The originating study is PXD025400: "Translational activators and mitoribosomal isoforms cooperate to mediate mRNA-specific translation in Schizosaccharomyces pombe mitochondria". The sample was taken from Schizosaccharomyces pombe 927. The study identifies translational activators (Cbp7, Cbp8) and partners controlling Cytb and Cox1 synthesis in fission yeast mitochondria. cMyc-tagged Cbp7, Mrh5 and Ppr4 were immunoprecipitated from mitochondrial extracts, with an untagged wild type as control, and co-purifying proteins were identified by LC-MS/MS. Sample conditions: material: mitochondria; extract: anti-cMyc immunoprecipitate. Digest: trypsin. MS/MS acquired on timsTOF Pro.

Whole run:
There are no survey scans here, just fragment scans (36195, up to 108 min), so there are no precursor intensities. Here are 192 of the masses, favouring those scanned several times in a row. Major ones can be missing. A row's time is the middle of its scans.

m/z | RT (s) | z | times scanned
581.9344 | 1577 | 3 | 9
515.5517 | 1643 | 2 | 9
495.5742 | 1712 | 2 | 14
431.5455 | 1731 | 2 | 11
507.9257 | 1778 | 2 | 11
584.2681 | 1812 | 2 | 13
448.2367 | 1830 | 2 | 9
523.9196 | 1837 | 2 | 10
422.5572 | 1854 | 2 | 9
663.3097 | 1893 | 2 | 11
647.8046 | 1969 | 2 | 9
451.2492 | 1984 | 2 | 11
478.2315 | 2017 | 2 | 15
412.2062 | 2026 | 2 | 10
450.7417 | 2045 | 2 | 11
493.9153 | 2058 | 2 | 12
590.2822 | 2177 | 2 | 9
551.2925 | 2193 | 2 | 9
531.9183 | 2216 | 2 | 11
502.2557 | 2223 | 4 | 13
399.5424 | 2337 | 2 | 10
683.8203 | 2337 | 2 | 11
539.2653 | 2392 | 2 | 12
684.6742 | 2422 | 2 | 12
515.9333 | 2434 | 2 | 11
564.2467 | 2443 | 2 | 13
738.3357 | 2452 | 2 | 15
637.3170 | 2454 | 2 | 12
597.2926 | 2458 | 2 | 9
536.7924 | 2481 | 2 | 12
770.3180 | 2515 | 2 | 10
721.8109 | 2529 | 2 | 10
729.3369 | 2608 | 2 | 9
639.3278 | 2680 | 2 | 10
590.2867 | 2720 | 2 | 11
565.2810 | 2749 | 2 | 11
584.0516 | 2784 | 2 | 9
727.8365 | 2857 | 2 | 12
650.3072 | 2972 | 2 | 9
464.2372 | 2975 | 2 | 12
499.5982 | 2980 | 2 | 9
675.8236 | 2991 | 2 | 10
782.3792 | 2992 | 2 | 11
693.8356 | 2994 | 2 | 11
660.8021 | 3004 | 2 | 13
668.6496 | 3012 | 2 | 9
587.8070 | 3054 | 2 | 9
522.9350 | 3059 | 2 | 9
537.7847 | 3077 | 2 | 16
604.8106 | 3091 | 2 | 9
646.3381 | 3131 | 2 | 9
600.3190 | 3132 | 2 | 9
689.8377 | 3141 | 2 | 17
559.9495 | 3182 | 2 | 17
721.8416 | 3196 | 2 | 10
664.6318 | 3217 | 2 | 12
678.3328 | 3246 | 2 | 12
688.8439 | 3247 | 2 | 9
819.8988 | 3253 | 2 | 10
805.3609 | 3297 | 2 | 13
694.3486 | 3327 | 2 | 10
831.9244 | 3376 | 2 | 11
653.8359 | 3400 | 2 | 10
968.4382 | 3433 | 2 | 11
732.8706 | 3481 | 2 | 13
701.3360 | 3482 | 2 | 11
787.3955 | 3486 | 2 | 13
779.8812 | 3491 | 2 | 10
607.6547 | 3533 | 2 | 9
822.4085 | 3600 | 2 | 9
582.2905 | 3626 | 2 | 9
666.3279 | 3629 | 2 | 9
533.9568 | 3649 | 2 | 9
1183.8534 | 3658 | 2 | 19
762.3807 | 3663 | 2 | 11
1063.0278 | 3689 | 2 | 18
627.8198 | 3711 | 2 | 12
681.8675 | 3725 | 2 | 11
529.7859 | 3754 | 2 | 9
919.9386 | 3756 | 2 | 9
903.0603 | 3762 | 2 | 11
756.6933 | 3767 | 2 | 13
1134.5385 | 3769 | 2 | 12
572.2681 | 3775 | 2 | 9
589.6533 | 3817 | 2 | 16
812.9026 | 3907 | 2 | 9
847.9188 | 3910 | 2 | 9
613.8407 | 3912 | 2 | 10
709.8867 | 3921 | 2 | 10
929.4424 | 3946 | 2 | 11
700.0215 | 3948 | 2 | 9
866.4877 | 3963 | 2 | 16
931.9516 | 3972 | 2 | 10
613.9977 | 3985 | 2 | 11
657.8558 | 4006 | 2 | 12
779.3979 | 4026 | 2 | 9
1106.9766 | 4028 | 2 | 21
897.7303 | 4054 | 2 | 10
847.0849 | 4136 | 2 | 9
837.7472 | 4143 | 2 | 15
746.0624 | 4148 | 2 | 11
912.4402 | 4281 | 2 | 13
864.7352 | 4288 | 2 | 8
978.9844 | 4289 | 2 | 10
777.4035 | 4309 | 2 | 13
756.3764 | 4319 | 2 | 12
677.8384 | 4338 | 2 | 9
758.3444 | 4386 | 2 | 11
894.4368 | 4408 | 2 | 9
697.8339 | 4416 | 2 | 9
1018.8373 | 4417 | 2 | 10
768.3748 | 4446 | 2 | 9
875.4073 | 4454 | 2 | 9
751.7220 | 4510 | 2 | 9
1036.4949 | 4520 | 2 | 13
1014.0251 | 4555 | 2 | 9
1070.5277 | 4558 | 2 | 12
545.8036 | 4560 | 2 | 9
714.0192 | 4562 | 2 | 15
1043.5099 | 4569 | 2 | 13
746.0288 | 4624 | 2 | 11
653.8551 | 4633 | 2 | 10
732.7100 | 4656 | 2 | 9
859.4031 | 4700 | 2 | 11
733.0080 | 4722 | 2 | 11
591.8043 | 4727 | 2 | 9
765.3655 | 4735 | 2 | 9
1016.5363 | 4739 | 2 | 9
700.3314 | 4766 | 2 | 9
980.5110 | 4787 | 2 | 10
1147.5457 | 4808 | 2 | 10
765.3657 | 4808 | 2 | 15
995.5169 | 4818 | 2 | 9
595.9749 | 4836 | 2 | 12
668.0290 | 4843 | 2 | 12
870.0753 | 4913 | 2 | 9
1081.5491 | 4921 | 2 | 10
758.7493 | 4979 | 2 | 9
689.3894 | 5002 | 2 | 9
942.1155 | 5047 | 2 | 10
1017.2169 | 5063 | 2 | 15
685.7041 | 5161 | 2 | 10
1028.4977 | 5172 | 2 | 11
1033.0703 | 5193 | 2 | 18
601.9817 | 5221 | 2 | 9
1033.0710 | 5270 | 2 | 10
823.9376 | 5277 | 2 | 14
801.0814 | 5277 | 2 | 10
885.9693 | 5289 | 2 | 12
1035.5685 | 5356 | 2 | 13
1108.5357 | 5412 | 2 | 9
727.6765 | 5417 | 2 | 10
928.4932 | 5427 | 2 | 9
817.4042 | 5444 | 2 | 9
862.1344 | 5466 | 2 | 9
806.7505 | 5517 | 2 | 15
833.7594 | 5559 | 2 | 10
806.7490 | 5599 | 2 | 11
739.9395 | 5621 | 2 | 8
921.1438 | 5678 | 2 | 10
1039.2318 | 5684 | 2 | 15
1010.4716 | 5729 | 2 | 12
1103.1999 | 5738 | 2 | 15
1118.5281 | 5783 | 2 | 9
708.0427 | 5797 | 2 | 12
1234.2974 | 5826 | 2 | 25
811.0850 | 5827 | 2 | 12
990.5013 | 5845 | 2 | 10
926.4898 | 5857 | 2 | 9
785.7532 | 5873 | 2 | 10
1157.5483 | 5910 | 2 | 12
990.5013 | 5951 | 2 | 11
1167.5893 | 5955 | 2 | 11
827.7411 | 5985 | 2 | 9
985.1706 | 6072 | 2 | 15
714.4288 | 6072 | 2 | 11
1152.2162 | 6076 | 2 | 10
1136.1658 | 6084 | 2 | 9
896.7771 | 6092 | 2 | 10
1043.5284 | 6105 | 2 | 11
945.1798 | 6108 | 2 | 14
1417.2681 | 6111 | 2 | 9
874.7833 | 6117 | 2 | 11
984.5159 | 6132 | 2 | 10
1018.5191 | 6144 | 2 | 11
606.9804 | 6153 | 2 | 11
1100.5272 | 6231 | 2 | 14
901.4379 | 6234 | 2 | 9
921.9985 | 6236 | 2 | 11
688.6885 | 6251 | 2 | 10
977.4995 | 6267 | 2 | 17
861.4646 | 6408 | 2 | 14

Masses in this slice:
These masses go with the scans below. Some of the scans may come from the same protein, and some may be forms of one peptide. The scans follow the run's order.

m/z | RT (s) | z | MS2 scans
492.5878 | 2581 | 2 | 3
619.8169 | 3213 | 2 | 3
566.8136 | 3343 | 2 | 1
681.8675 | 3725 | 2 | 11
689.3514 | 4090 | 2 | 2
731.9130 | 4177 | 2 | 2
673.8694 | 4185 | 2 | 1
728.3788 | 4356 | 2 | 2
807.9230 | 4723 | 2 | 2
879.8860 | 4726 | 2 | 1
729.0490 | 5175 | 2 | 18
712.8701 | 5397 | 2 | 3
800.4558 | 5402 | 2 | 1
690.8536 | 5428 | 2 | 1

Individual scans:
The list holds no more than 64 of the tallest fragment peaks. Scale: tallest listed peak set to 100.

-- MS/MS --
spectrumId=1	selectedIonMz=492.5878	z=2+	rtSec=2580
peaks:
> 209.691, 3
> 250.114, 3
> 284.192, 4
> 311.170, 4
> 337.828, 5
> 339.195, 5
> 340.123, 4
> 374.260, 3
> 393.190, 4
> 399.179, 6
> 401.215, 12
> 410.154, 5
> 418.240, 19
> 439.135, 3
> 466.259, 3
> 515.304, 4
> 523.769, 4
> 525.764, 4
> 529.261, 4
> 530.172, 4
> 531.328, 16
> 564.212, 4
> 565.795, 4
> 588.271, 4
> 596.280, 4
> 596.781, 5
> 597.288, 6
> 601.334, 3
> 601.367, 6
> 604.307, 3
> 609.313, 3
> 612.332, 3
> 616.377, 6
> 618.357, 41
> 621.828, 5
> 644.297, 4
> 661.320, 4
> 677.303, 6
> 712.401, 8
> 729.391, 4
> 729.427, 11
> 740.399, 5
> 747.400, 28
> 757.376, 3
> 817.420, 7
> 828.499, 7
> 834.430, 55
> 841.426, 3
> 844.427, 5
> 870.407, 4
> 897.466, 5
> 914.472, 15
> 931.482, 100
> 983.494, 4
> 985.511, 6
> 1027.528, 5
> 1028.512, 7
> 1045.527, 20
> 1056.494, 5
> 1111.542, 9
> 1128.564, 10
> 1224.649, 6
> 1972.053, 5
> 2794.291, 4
Annotation: -
Best match: unknown

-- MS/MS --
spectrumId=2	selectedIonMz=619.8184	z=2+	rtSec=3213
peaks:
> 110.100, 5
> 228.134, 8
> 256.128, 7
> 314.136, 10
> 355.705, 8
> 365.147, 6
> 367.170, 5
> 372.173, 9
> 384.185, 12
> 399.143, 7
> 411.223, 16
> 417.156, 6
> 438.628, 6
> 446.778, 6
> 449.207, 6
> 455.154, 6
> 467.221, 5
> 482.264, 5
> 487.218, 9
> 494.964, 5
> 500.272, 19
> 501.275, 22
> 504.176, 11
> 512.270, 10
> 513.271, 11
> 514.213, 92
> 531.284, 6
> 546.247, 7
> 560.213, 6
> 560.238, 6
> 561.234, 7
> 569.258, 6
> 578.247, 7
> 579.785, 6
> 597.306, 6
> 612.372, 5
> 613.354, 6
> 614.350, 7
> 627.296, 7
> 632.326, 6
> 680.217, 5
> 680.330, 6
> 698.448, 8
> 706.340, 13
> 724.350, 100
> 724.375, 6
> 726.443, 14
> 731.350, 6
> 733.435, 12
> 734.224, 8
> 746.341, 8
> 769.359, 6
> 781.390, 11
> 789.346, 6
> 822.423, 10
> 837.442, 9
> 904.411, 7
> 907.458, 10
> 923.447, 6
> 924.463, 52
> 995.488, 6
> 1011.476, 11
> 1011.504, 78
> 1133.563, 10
Annotation:
m/z 228.134: b2
m/z 314.136: int(PDT)
m/z 384.185: b4-18
m/z 411.223: y3
m/z 512.270: y4
m/z 578.247: int(PDTYT)
m/z 627.296: y5
m/z 706.340: y6-18
m/z 724.350: y6
m/z 837.442: y7
m/z 924.463: y8
m/z 1011.504: y9
Best match: NISSLPDTYTK
Confidence: high, 99%
Other contenders: none
From: Staphylococcal nuclease domain-containing protein 1 (snd1, Q9Y7U7)

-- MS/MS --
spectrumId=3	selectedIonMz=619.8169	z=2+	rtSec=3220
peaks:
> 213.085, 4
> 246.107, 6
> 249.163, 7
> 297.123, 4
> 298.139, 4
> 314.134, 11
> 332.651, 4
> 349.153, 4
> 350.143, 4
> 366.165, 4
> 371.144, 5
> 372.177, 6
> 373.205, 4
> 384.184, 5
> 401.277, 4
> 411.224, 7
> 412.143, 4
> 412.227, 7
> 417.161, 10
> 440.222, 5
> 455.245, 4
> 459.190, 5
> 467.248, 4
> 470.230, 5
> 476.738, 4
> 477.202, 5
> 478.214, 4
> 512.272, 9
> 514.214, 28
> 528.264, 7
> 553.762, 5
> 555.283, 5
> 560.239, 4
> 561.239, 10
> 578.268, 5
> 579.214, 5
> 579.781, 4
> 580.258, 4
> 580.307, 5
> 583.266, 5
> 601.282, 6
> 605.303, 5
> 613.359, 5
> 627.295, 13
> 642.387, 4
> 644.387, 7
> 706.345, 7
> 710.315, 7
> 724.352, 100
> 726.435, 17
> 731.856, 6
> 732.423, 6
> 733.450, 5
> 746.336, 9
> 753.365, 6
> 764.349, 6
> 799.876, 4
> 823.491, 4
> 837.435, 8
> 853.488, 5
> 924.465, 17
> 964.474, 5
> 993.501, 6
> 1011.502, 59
Same precursor as scan 2 and at about the same time. The peaks in common include scan 2's y3, y4, y5, y6, y7, y8 and y9.
Annotation:
m/z 213.085: int(PD)
m/z 298.139: b3-17
m/z 314.134: int(PDT)
m/z 366.165: int(TYT)
m/z 384.184: b4-18
m/z 411.224: y3
m/z 512.272: y4
m/z 627.295: y5
m/z 706.345: y6-18
m/z 724.352: y6
m/z 837.435: y7
m/z 924.465: y8
m/z 1011.502: y9
Best match: NISSLPDTYTK
Confidence: high, 99%
Other contenders: none
From: Staphylococcal nuclease domain-containing protein 1 (snd1, Q9Y7U7)
Probably co-isolated: ILKEEIPPGDE (2+), giving y4 417.161, y5 514.214, b5 613.359, b6 726.435, b7 823.491

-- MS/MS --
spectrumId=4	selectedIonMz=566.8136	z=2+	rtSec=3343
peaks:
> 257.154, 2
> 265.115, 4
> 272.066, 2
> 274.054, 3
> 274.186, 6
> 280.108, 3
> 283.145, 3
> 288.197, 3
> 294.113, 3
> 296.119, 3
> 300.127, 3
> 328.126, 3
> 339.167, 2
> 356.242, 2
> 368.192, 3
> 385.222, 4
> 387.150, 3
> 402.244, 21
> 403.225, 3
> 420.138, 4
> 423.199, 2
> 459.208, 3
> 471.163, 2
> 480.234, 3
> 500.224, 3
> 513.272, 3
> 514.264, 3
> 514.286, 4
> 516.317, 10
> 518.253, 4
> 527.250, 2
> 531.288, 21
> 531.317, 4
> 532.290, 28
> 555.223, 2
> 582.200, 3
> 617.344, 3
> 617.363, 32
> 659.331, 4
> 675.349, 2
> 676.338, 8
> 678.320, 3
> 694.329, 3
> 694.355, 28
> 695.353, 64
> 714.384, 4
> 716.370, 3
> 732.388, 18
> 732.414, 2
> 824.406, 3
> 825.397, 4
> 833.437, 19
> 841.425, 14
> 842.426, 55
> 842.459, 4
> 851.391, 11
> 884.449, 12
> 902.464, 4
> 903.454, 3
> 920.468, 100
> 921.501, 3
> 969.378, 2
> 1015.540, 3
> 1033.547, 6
Annotation:
m/z 274.186: y2
m/z 385.222: y3-18
m/z 403.225: y3
m/z 459.208: int(DTLE)
m/z 516.317: y4
m/z 617.363: y5
m/z 714.384: y6-18
m/z 732.388: y6
m/z 833.437: y7
m/z 841.425: b8-18
m/z 902.464: y8-18
m/z 903.454: y8-17
m/z 920.468: y8
m/z 1015.540: y9-18
m/z 1033.547: y9
Best match: VISTDTLEVR
Confidence: high, 99%
Other contenders: none
From: Staphylococcal nuclease domain-containing protein 1 (snd1, Q9Y7U7)

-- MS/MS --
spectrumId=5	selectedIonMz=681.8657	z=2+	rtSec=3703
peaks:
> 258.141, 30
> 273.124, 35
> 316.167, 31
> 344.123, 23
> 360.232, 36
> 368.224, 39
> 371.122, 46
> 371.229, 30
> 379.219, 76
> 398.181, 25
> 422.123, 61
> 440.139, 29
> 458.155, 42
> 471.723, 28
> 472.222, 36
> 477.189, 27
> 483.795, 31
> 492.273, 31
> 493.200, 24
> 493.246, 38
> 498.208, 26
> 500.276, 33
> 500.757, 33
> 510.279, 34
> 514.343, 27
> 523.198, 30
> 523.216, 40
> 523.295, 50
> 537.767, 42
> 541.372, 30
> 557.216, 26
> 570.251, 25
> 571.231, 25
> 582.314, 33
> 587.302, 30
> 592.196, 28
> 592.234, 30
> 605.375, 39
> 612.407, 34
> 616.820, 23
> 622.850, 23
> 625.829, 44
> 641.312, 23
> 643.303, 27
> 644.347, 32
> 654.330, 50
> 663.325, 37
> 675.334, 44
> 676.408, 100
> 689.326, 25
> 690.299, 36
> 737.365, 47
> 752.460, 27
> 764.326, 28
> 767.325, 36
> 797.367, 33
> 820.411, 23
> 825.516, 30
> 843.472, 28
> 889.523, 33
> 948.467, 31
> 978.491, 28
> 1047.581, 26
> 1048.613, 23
Annotation:
m/z 541.372: y5-64
m/z 570.251: b6-18
m/z 571.231: b6-17
m/z 605.375: y5
m/z 612.407: y6-64
m/z 616.820: y12-17^2
m/z 676.408: y6
m/z 825.516: y8-64
m/z 889.523: y8
m/z 1047.581: y10
Best match: LSDGTNVALM(ox)VVK
Confidence: fairly high, 90%
Other contenders: none
From: Staphylococcal nuclease domain-containing protein 1 (snd1, Q9Y7U7)

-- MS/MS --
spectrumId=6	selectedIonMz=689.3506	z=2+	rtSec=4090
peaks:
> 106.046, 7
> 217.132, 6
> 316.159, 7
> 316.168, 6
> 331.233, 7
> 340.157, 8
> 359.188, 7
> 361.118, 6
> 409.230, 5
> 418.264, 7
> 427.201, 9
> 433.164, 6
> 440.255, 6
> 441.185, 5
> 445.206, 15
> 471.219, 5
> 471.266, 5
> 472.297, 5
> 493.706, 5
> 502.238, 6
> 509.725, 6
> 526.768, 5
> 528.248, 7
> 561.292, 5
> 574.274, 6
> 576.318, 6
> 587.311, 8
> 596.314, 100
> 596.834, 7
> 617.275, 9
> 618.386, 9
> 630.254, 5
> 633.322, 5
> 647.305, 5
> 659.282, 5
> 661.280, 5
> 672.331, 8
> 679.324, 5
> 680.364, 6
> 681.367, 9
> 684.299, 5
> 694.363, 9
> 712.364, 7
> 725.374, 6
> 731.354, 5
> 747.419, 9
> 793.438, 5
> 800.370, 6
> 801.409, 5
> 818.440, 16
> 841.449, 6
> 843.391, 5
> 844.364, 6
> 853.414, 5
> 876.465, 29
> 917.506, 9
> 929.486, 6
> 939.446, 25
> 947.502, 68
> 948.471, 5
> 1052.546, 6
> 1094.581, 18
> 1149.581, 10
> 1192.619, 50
Annotation:
m/z 331.233: y3
m/z 418.264: y4
m/z 445.206: int(EPFA)
m/z 502.238: b5
m/z 587.311: y11-18^2
m/z 596.314: y11^2
m/z 618.386: y6
m/z 661.280: int(PFAEES)
m/z 747.419: y7
m/z 876.465: y8
m/z 929.486: y9-18
m/z 947.502: y9
m/z 1094.581: y10
Best match: GEPFAEESLSLAK
Confidence: high, 99%
Other contenders: none
From: Staphylococcal nuclease domain-containing protein 1 (snd1, Q9Y7U7)

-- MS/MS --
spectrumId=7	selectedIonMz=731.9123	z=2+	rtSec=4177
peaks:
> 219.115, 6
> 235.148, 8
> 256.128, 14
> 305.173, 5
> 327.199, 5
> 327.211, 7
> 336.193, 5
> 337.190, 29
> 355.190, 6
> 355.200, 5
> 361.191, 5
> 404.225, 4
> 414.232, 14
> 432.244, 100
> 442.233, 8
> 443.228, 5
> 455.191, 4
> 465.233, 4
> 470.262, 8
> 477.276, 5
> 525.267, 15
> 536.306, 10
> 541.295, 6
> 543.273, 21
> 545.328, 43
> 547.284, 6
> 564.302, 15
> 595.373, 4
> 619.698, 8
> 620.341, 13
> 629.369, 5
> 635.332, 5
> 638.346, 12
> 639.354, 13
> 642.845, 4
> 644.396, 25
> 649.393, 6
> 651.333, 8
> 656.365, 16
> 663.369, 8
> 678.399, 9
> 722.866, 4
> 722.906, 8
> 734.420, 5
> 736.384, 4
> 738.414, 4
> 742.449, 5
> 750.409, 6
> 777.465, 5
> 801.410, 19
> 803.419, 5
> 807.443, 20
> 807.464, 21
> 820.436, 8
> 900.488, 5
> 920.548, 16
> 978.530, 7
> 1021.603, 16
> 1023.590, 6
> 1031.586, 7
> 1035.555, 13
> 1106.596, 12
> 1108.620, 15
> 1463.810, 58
Annotation:
m/z 256.128: b3
m/z 337.190: b4-18
m/z 355.200: b4
m/z 414.232: y4-18
m/z 432.244: y4
m/z 442.233: b5
m/z 465.233: int(STLY)
m/z 525.267: b6-18
m/z 543.273: b6
m/z 545.328: y5
m/z 638.346: b7-18
m/z 639.354: y12-17^2
m/z 644.396: y6
m/z 656.365: b7
m/z 722.906: p-18^2
m/z 801.410: b8-18
m/z 807.464: y7
m/z 900.488: b9-18
m/z 920.548: y8
m/z 1021.603: y9
m/z 1031.586: b10
m/z 1108.620: y10
Best match: PASVSTLYVIPTSK
Confidence: high, 99%
Other contenders: none
From: Staphylococcal nuclease domain-containing protein 1 (snd1, Q9Y7U7)

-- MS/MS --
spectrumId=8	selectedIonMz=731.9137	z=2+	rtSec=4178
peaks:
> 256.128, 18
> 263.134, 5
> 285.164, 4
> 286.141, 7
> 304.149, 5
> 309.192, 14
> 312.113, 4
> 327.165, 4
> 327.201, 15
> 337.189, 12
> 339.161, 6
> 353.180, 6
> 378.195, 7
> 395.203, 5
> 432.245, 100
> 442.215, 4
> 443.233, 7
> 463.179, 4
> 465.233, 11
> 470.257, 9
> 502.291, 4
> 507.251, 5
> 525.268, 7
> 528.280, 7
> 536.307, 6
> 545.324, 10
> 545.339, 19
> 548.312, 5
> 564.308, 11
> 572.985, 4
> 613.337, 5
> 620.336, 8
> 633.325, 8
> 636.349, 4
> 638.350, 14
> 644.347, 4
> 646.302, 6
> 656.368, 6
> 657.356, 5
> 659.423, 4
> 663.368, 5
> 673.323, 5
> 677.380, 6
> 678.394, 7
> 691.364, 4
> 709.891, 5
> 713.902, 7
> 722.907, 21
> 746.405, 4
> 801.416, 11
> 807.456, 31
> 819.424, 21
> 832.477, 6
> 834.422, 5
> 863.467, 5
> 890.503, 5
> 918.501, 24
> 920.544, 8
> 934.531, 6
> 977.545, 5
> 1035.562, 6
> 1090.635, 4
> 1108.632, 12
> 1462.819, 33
The same precursor as scan 7 and at about the same time. Recurring here: scan 7's b3, b7, y4, y5, y7, y8 and y10.
Annotation:
m/z 256.128: b3
m/z 286.141: int(PTS)
m/z 337.189: b4-18
m/z 432.245: y4
m/z 465.233: int(STLY)
m/z 502.291: y9-18^2
m/z 525.268: b6-18
m/z 545.324: y5
m/z 638.350: b7-18
m/z 656.368: b7
m/z 722.907: p-18^2
m/z 801.416: b8-18
m/z 807.456: y7
m/z 819.424: b8
m/z 890.503: a9
m/z 918.501: b9
m/z 920.544: y8
m/z 1090.635: y10-18
m/z 1108.632: y10
m/z 1462.819: p
Best match: PASVSTLYVIPTSK
Confidence: high, 99%
Other contenders: none
From: Staphylococcal nuclease domain-containing protein 1 (snd1, Q9Y7U7)

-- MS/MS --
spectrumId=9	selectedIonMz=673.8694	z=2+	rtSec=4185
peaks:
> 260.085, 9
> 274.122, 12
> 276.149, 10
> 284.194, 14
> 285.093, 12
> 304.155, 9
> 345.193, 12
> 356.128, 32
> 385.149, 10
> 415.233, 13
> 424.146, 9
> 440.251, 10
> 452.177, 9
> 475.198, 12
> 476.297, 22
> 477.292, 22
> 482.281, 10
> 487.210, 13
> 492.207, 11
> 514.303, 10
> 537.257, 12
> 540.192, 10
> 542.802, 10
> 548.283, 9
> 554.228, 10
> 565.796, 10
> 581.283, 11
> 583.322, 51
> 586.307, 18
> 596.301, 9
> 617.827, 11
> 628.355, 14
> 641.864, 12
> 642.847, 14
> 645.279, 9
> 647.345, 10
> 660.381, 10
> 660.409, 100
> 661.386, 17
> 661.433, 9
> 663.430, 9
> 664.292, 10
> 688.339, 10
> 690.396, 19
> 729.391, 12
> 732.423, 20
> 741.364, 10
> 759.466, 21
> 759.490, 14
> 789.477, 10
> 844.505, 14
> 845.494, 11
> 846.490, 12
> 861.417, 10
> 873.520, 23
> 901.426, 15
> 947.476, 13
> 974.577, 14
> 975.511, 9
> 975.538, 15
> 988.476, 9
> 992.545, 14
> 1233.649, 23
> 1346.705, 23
Annotation:
m/z 476.297: y4
m/z 660.409: y6
m/z 759.490: y7
m/z 873.520: y8
m/z 974.577: y9
m/z 1233.649: y12
Best match: LSDGTNVALMVVK
Confidence: high, 99%
Other contenders: none
From: Staphylococcal nuclease domain-containing protein 1 (snd1, Q9Y7U7)

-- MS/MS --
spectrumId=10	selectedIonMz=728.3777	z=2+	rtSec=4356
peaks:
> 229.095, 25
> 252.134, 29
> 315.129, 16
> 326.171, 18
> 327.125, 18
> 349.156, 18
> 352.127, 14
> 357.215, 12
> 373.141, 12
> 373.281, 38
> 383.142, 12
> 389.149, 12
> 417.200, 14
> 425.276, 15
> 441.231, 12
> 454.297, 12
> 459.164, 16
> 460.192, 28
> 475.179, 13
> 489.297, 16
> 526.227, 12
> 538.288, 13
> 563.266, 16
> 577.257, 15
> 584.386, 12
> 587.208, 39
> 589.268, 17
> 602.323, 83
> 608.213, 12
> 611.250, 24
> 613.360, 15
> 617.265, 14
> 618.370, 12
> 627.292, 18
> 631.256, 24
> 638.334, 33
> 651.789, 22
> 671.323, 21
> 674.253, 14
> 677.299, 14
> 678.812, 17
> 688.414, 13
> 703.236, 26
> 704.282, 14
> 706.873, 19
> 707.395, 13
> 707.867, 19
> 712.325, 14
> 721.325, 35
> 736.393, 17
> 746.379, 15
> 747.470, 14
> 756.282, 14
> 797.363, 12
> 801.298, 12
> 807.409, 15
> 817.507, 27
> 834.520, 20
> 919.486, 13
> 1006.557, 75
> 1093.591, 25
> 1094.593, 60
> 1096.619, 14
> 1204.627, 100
Annotation:
m/z 373.281: y3
m/z 538.288: y10-18^2
m/z 602.323: y11-18^2
m/z 638.334: y12-17^2
m/z 747.470: y6
m/z 1006.557: y9
m/z 1093.591: y10
m/z 1204.627: y11-17
Best match: YAQSGDSFNILIK
Confidence: fairly high, 90%
Other contenders: none
From: Staphylococcal nuclease domain-containing protein 1 (snd1, Q9Y7U7)

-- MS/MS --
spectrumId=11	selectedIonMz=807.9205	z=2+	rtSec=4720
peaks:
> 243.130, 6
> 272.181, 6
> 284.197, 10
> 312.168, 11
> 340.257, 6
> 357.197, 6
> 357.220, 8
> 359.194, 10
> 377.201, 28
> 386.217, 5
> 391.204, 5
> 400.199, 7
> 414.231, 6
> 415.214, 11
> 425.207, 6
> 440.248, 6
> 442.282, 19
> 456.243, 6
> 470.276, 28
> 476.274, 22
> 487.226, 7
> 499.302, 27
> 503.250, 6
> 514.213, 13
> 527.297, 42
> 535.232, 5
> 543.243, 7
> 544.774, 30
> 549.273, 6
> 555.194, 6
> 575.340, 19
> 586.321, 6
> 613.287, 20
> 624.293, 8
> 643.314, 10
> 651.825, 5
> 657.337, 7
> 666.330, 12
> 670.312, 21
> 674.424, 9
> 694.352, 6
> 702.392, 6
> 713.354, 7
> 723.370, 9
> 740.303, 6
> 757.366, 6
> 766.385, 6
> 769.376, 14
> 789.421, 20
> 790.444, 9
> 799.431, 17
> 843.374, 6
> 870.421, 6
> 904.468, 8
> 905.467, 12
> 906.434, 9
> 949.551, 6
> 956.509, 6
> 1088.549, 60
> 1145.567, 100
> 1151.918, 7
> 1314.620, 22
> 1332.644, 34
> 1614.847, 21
Annotation:
m/z 284.197: b3
m/z 359.194: y3-18
m/z 377.201: y3
m/z 386.217: y7-18^2
m/z 442.282: a4
m/z 470.276: b4
m/z 476.274: y4
m/z 499.302: a5
m/z 514.213: int(PSDDV)
m/z 527.297: b5
m/z 544.774: y10^2
m/z 575.340: y5
m/z 613.287: int(PSDDVV)
m/z 666.330: y12^2
m/z 789.421: y7
m/z 904.468: y8
m/z 1088.549: y10
m/z 1145.567: y11
m/z 1314.620: y12-17
m/z 1614.847: p
Best match: LGIWGPSDDVVVTEK
Confidence: high, 99%
Other contenders: none
From: Staphylococcal nuclease domain-containing protein 1 (snd1, Q9Y7U7)

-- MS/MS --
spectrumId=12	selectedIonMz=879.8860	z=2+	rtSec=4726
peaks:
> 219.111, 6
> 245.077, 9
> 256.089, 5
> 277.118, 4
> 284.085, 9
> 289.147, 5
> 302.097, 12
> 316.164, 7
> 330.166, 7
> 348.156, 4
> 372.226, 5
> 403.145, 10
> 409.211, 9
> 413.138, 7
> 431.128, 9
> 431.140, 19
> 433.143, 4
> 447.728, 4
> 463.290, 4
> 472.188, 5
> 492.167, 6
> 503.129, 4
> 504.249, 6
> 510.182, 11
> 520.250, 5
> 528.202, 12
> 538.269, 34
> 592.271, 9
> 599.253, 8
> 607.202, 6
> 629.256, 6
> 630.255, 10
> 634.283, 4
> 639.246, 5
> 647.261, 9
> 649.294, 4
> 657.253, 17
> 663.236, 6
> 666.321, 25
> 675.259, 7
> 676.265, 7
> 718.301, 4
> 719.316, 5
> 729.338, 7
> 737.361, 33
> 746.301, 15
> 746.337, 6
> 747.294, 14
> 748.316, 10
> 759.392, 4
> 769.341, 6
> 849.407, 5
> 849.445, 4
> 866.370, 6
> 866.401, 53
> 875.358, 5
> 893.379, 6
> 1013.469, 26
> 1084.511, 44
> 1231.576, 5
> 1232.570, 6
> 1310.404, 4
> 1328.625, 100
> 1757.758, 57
Annotation:
m/z 219.111: int(FA)
m/z 245.077: int(DE)
m/z 277.118: int(FE)
m/z 284.085: b3-18
m/z 302.097: b3
m/z 316.164: int(PFA)
m/z 348.156: int(AFE)
m/z 403.145: a4
m/z 409.211: y3
m/z 413.138: b4-18
m/z 431.140: b4
m/z 510.182: b5-18
m/z 520.250: y4-18
m/z 528.202: b5
m/z 538.269: y4
m/z 649.294: y5-17
m/z 657.253: b6-18
m/z 666.321: y5
m/z 675.259: b6
m/z 718.301: a7
m/z 729.338: y12^2
m/z 737.361: y6
m/z 746.301: b7
m/z 866.401: y7
m/z 875.358: b8-18
m/z 893.379: b8
m/z 1013.469: y8
m/z 1084.511: y9
m/z 1231.576: y10
m/z 1232.570: y10 M+1
m/z 1328.625: y11
Best match: EGDEPFAFEAQEFSR
Confidence: high, 99%
Other contenders: none
From: Staphylococcal nuclease domain-containing protein 1 (snd1, Q9Y7U7)

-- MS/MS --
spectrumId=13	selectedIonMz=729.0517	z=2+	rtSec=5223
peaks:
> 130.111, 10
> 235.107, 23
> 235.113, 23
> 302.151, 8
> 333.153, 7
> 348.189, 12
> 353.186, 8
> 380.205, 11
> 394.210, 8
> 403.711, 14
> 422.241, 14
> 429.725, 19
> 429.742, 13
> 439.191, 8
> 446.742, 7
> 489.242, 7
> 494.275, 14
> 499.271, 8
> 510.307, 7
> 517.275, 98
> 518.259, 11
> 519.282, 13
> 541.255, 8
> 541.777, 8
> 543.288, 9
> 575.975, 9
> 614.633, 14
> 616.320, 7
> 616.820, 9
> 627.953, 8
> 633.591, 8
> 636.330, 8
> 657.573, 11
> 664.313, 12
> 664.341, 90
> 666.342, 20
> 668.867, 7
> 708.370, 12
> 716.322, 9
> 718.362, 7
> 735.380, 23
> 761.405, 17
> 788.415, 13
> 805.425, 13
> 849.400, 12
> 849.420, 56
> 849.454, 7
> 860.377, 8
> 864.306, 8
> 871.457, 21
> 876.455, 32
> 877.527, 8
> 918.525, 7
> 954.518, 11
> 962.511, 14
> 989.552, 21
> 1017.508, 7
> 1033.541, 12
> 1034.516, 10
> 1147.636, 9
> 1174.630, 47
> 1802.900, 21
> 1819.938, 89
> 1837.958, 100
Annotation: -
Best match: no peptide assigned

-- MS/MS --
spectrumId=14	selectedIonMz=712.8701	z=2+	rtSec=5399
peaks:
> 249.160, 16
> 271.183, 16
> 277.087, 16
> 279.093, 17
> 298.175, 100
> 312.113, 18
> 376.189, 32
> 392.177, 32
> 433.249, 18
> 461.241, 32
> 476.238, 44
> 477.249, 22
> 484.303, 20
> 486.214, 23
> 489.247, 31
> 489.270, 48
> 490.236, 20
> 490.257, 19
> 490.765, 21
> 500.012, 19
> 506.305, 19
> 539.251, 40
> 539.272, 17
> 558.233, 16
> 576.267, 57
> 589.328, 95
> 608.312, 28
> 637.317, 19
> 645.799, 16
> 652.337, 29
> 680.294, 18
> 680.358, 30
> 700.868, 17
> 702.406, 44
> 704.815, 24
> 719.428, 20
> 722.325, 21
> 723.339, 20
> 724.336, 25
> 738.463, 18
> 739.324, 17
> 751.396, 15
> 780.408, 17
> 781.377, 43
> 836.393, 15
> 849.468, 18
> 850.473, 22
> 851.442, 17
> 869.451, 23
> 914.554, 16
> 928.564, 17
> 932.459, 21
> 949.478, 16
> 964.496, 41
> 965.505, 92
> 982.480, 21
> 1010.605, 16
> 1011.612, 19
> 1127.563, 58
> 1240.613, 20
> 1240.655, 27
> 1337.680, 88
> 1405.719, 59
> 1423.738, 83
Annotation:
m/z 298.175: b3
m/z 376.189: int(DFL)
m/z 461.241: b4
m/z 476.238: y4
m/z 489.270: int(DFLI)
m/z 539.251: int(IYDF)
m/z 576.267: b5
m/z 589.328: y5
m/z 702.406: y6
m/z 723.339: b6
m/z 849.468: y7
m/z 964.496: y8
m/z 1127.563: y9
m/z 1240.655: y10
m/z 1337.680: y11
Best match: SPIYDFLIEAEK
Confidence: high, 99%
Other contenders: none
From: Staphylococcal nuclease domain-containing protein 1 (snd1, Q9Y7U7)

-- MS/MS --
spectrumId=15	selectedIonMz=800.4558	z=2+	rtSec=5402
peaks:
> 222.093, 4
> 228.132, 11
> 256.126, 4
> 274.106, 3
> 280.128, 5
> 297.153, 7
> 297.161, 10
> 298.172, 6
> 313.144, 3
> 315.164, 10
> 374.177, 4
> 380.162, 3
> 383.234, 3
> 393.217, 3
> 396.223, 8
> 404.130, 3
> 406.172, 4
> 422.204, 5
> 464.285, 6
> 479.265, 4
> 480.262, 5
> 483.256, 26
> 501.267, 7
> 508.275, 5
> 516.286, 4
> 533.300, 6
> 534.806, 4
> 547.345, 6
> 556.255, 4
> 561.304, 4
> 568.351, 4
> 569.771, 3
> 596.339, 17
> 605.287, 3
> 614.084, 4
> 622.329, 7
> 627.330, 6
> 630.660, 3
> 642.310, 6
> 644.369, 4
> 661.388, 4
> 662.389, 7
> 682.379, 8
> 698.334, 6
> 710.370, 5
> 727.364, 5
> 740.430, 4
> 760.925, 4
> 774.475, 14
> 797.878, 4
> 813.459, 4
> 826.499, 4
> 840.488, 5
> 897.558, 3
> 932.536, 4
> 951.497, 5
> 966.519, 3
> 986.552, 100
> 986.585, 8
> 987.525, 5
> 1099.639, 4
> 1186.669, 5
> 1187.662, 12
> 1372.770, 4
Annotation:
m/z 228.132: b2
m/z 297.153: b3-18
m/z 315.164: b3
m/z 396.223: b4-18
m/z 483.256: b5-18
m/z 501.267: b5
m/z 547.345: y5
m/z 596.339: b6-18
m/z 661.388: y6
m/z 774.475: y7
m/z 986.552: y9
m/z 1099.639: y10
m/z 1186.669: y11
m/z 1372.770: y13
Best match: NISVSIPDINSLSLK
Confidence: high, 99%
Other contenders: none
From: Staphylococcal nuclease domain-containing protein 1 (snd1, Q9Y7U7)

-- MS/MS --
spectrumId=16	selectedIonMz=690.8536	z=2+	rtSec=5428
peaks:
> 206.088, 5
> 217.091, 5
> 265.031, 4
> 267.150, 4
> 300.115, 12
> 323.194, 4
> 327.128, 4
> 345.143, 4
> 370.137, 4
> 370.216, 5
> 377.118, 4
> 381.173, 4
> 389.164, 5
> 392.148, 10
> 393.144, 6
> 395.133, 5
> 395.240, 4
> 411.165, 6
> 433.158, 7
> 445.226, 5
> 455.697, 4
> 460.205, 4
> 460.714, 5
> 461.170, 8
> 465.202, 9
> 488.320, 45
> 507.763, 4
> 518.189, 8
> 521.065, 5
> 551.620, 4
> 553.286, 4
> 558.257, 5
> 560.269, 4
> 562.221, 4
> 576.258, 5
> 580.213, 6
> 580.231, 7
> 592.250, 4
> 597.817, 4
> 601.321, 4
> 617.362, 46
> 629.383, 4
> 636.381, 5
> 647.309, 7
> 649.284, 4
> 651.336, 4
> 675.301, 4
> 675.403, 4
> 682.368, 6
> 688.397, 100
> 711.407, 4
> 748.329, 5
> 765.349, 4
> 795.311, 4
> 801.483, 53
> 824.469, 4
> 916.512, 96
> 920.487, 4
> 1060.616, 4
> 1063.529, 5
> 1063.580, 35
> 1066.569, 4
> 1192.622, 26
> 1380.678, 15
Annotation:
m/z 392.148: int(EFD)
m/z 465.202: b4
m/z 488.320: y4
m/z 580.231: b5
m/z 617.362: y5
m/z 675.301: b6-18
m/z 688.397: y6
m/z 801.483: y7
m/z 916.512: y8
m/z 1063.580: y9
m/z 1192.622: y10
Best match: TSEFDLAESLLR
Confidence: high, 99%
Other contenders: none
From: Staphylococcal nuclease domain-containing protein 1 (snd1, Q9Y7U7)

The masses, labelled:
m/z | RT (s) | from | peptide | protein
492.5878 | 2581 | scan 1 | not assigned | -
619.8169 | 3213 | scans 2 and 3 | NISSLPDTYTK | snd1
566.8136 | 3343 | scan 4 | VISTDTLEVR | snd1
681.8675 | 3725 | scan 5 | LSDGTNVALM(ox)VVK | snd1
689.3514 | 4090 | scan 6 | GEPFAEESLSLAK | snd1
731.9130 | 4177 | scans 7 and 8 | PASVSTLYVIPTSK | snd1
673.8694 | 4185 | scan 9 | LSDGTNVALMVVK | snd1
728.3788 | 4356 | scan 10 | YAQSGDSFNILIK | snd1
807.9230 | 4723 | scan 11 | LGIWGPSDDVVVTEK | snd1
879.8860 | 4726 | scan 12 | EGDEPFAFEAQEFSR | snd1
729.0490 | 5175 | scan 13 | not assigned | -
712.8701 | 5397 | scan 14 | SPIYDFLIEAEK | snd1
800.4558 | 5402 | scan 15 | NISVSIPDINSLSLK | snd1
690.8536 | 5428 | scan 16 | TSEFDLAESLLR | snd1

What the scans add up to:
- Scans 2, 3, 4, 5, 6, 7, 8, 9, 10, 11, 12, 14, 15 and 16: 11 peptides of Staphylococcal nuclease domain-containing protein 1 (snd1, Q9Y7U7). These scans cover residues 11-23, 47-61, 68-81, 89-100, 137-151, 312-326, 335-344, 412-424, 441-452, 539-551 and 744-754 of its 878 residues.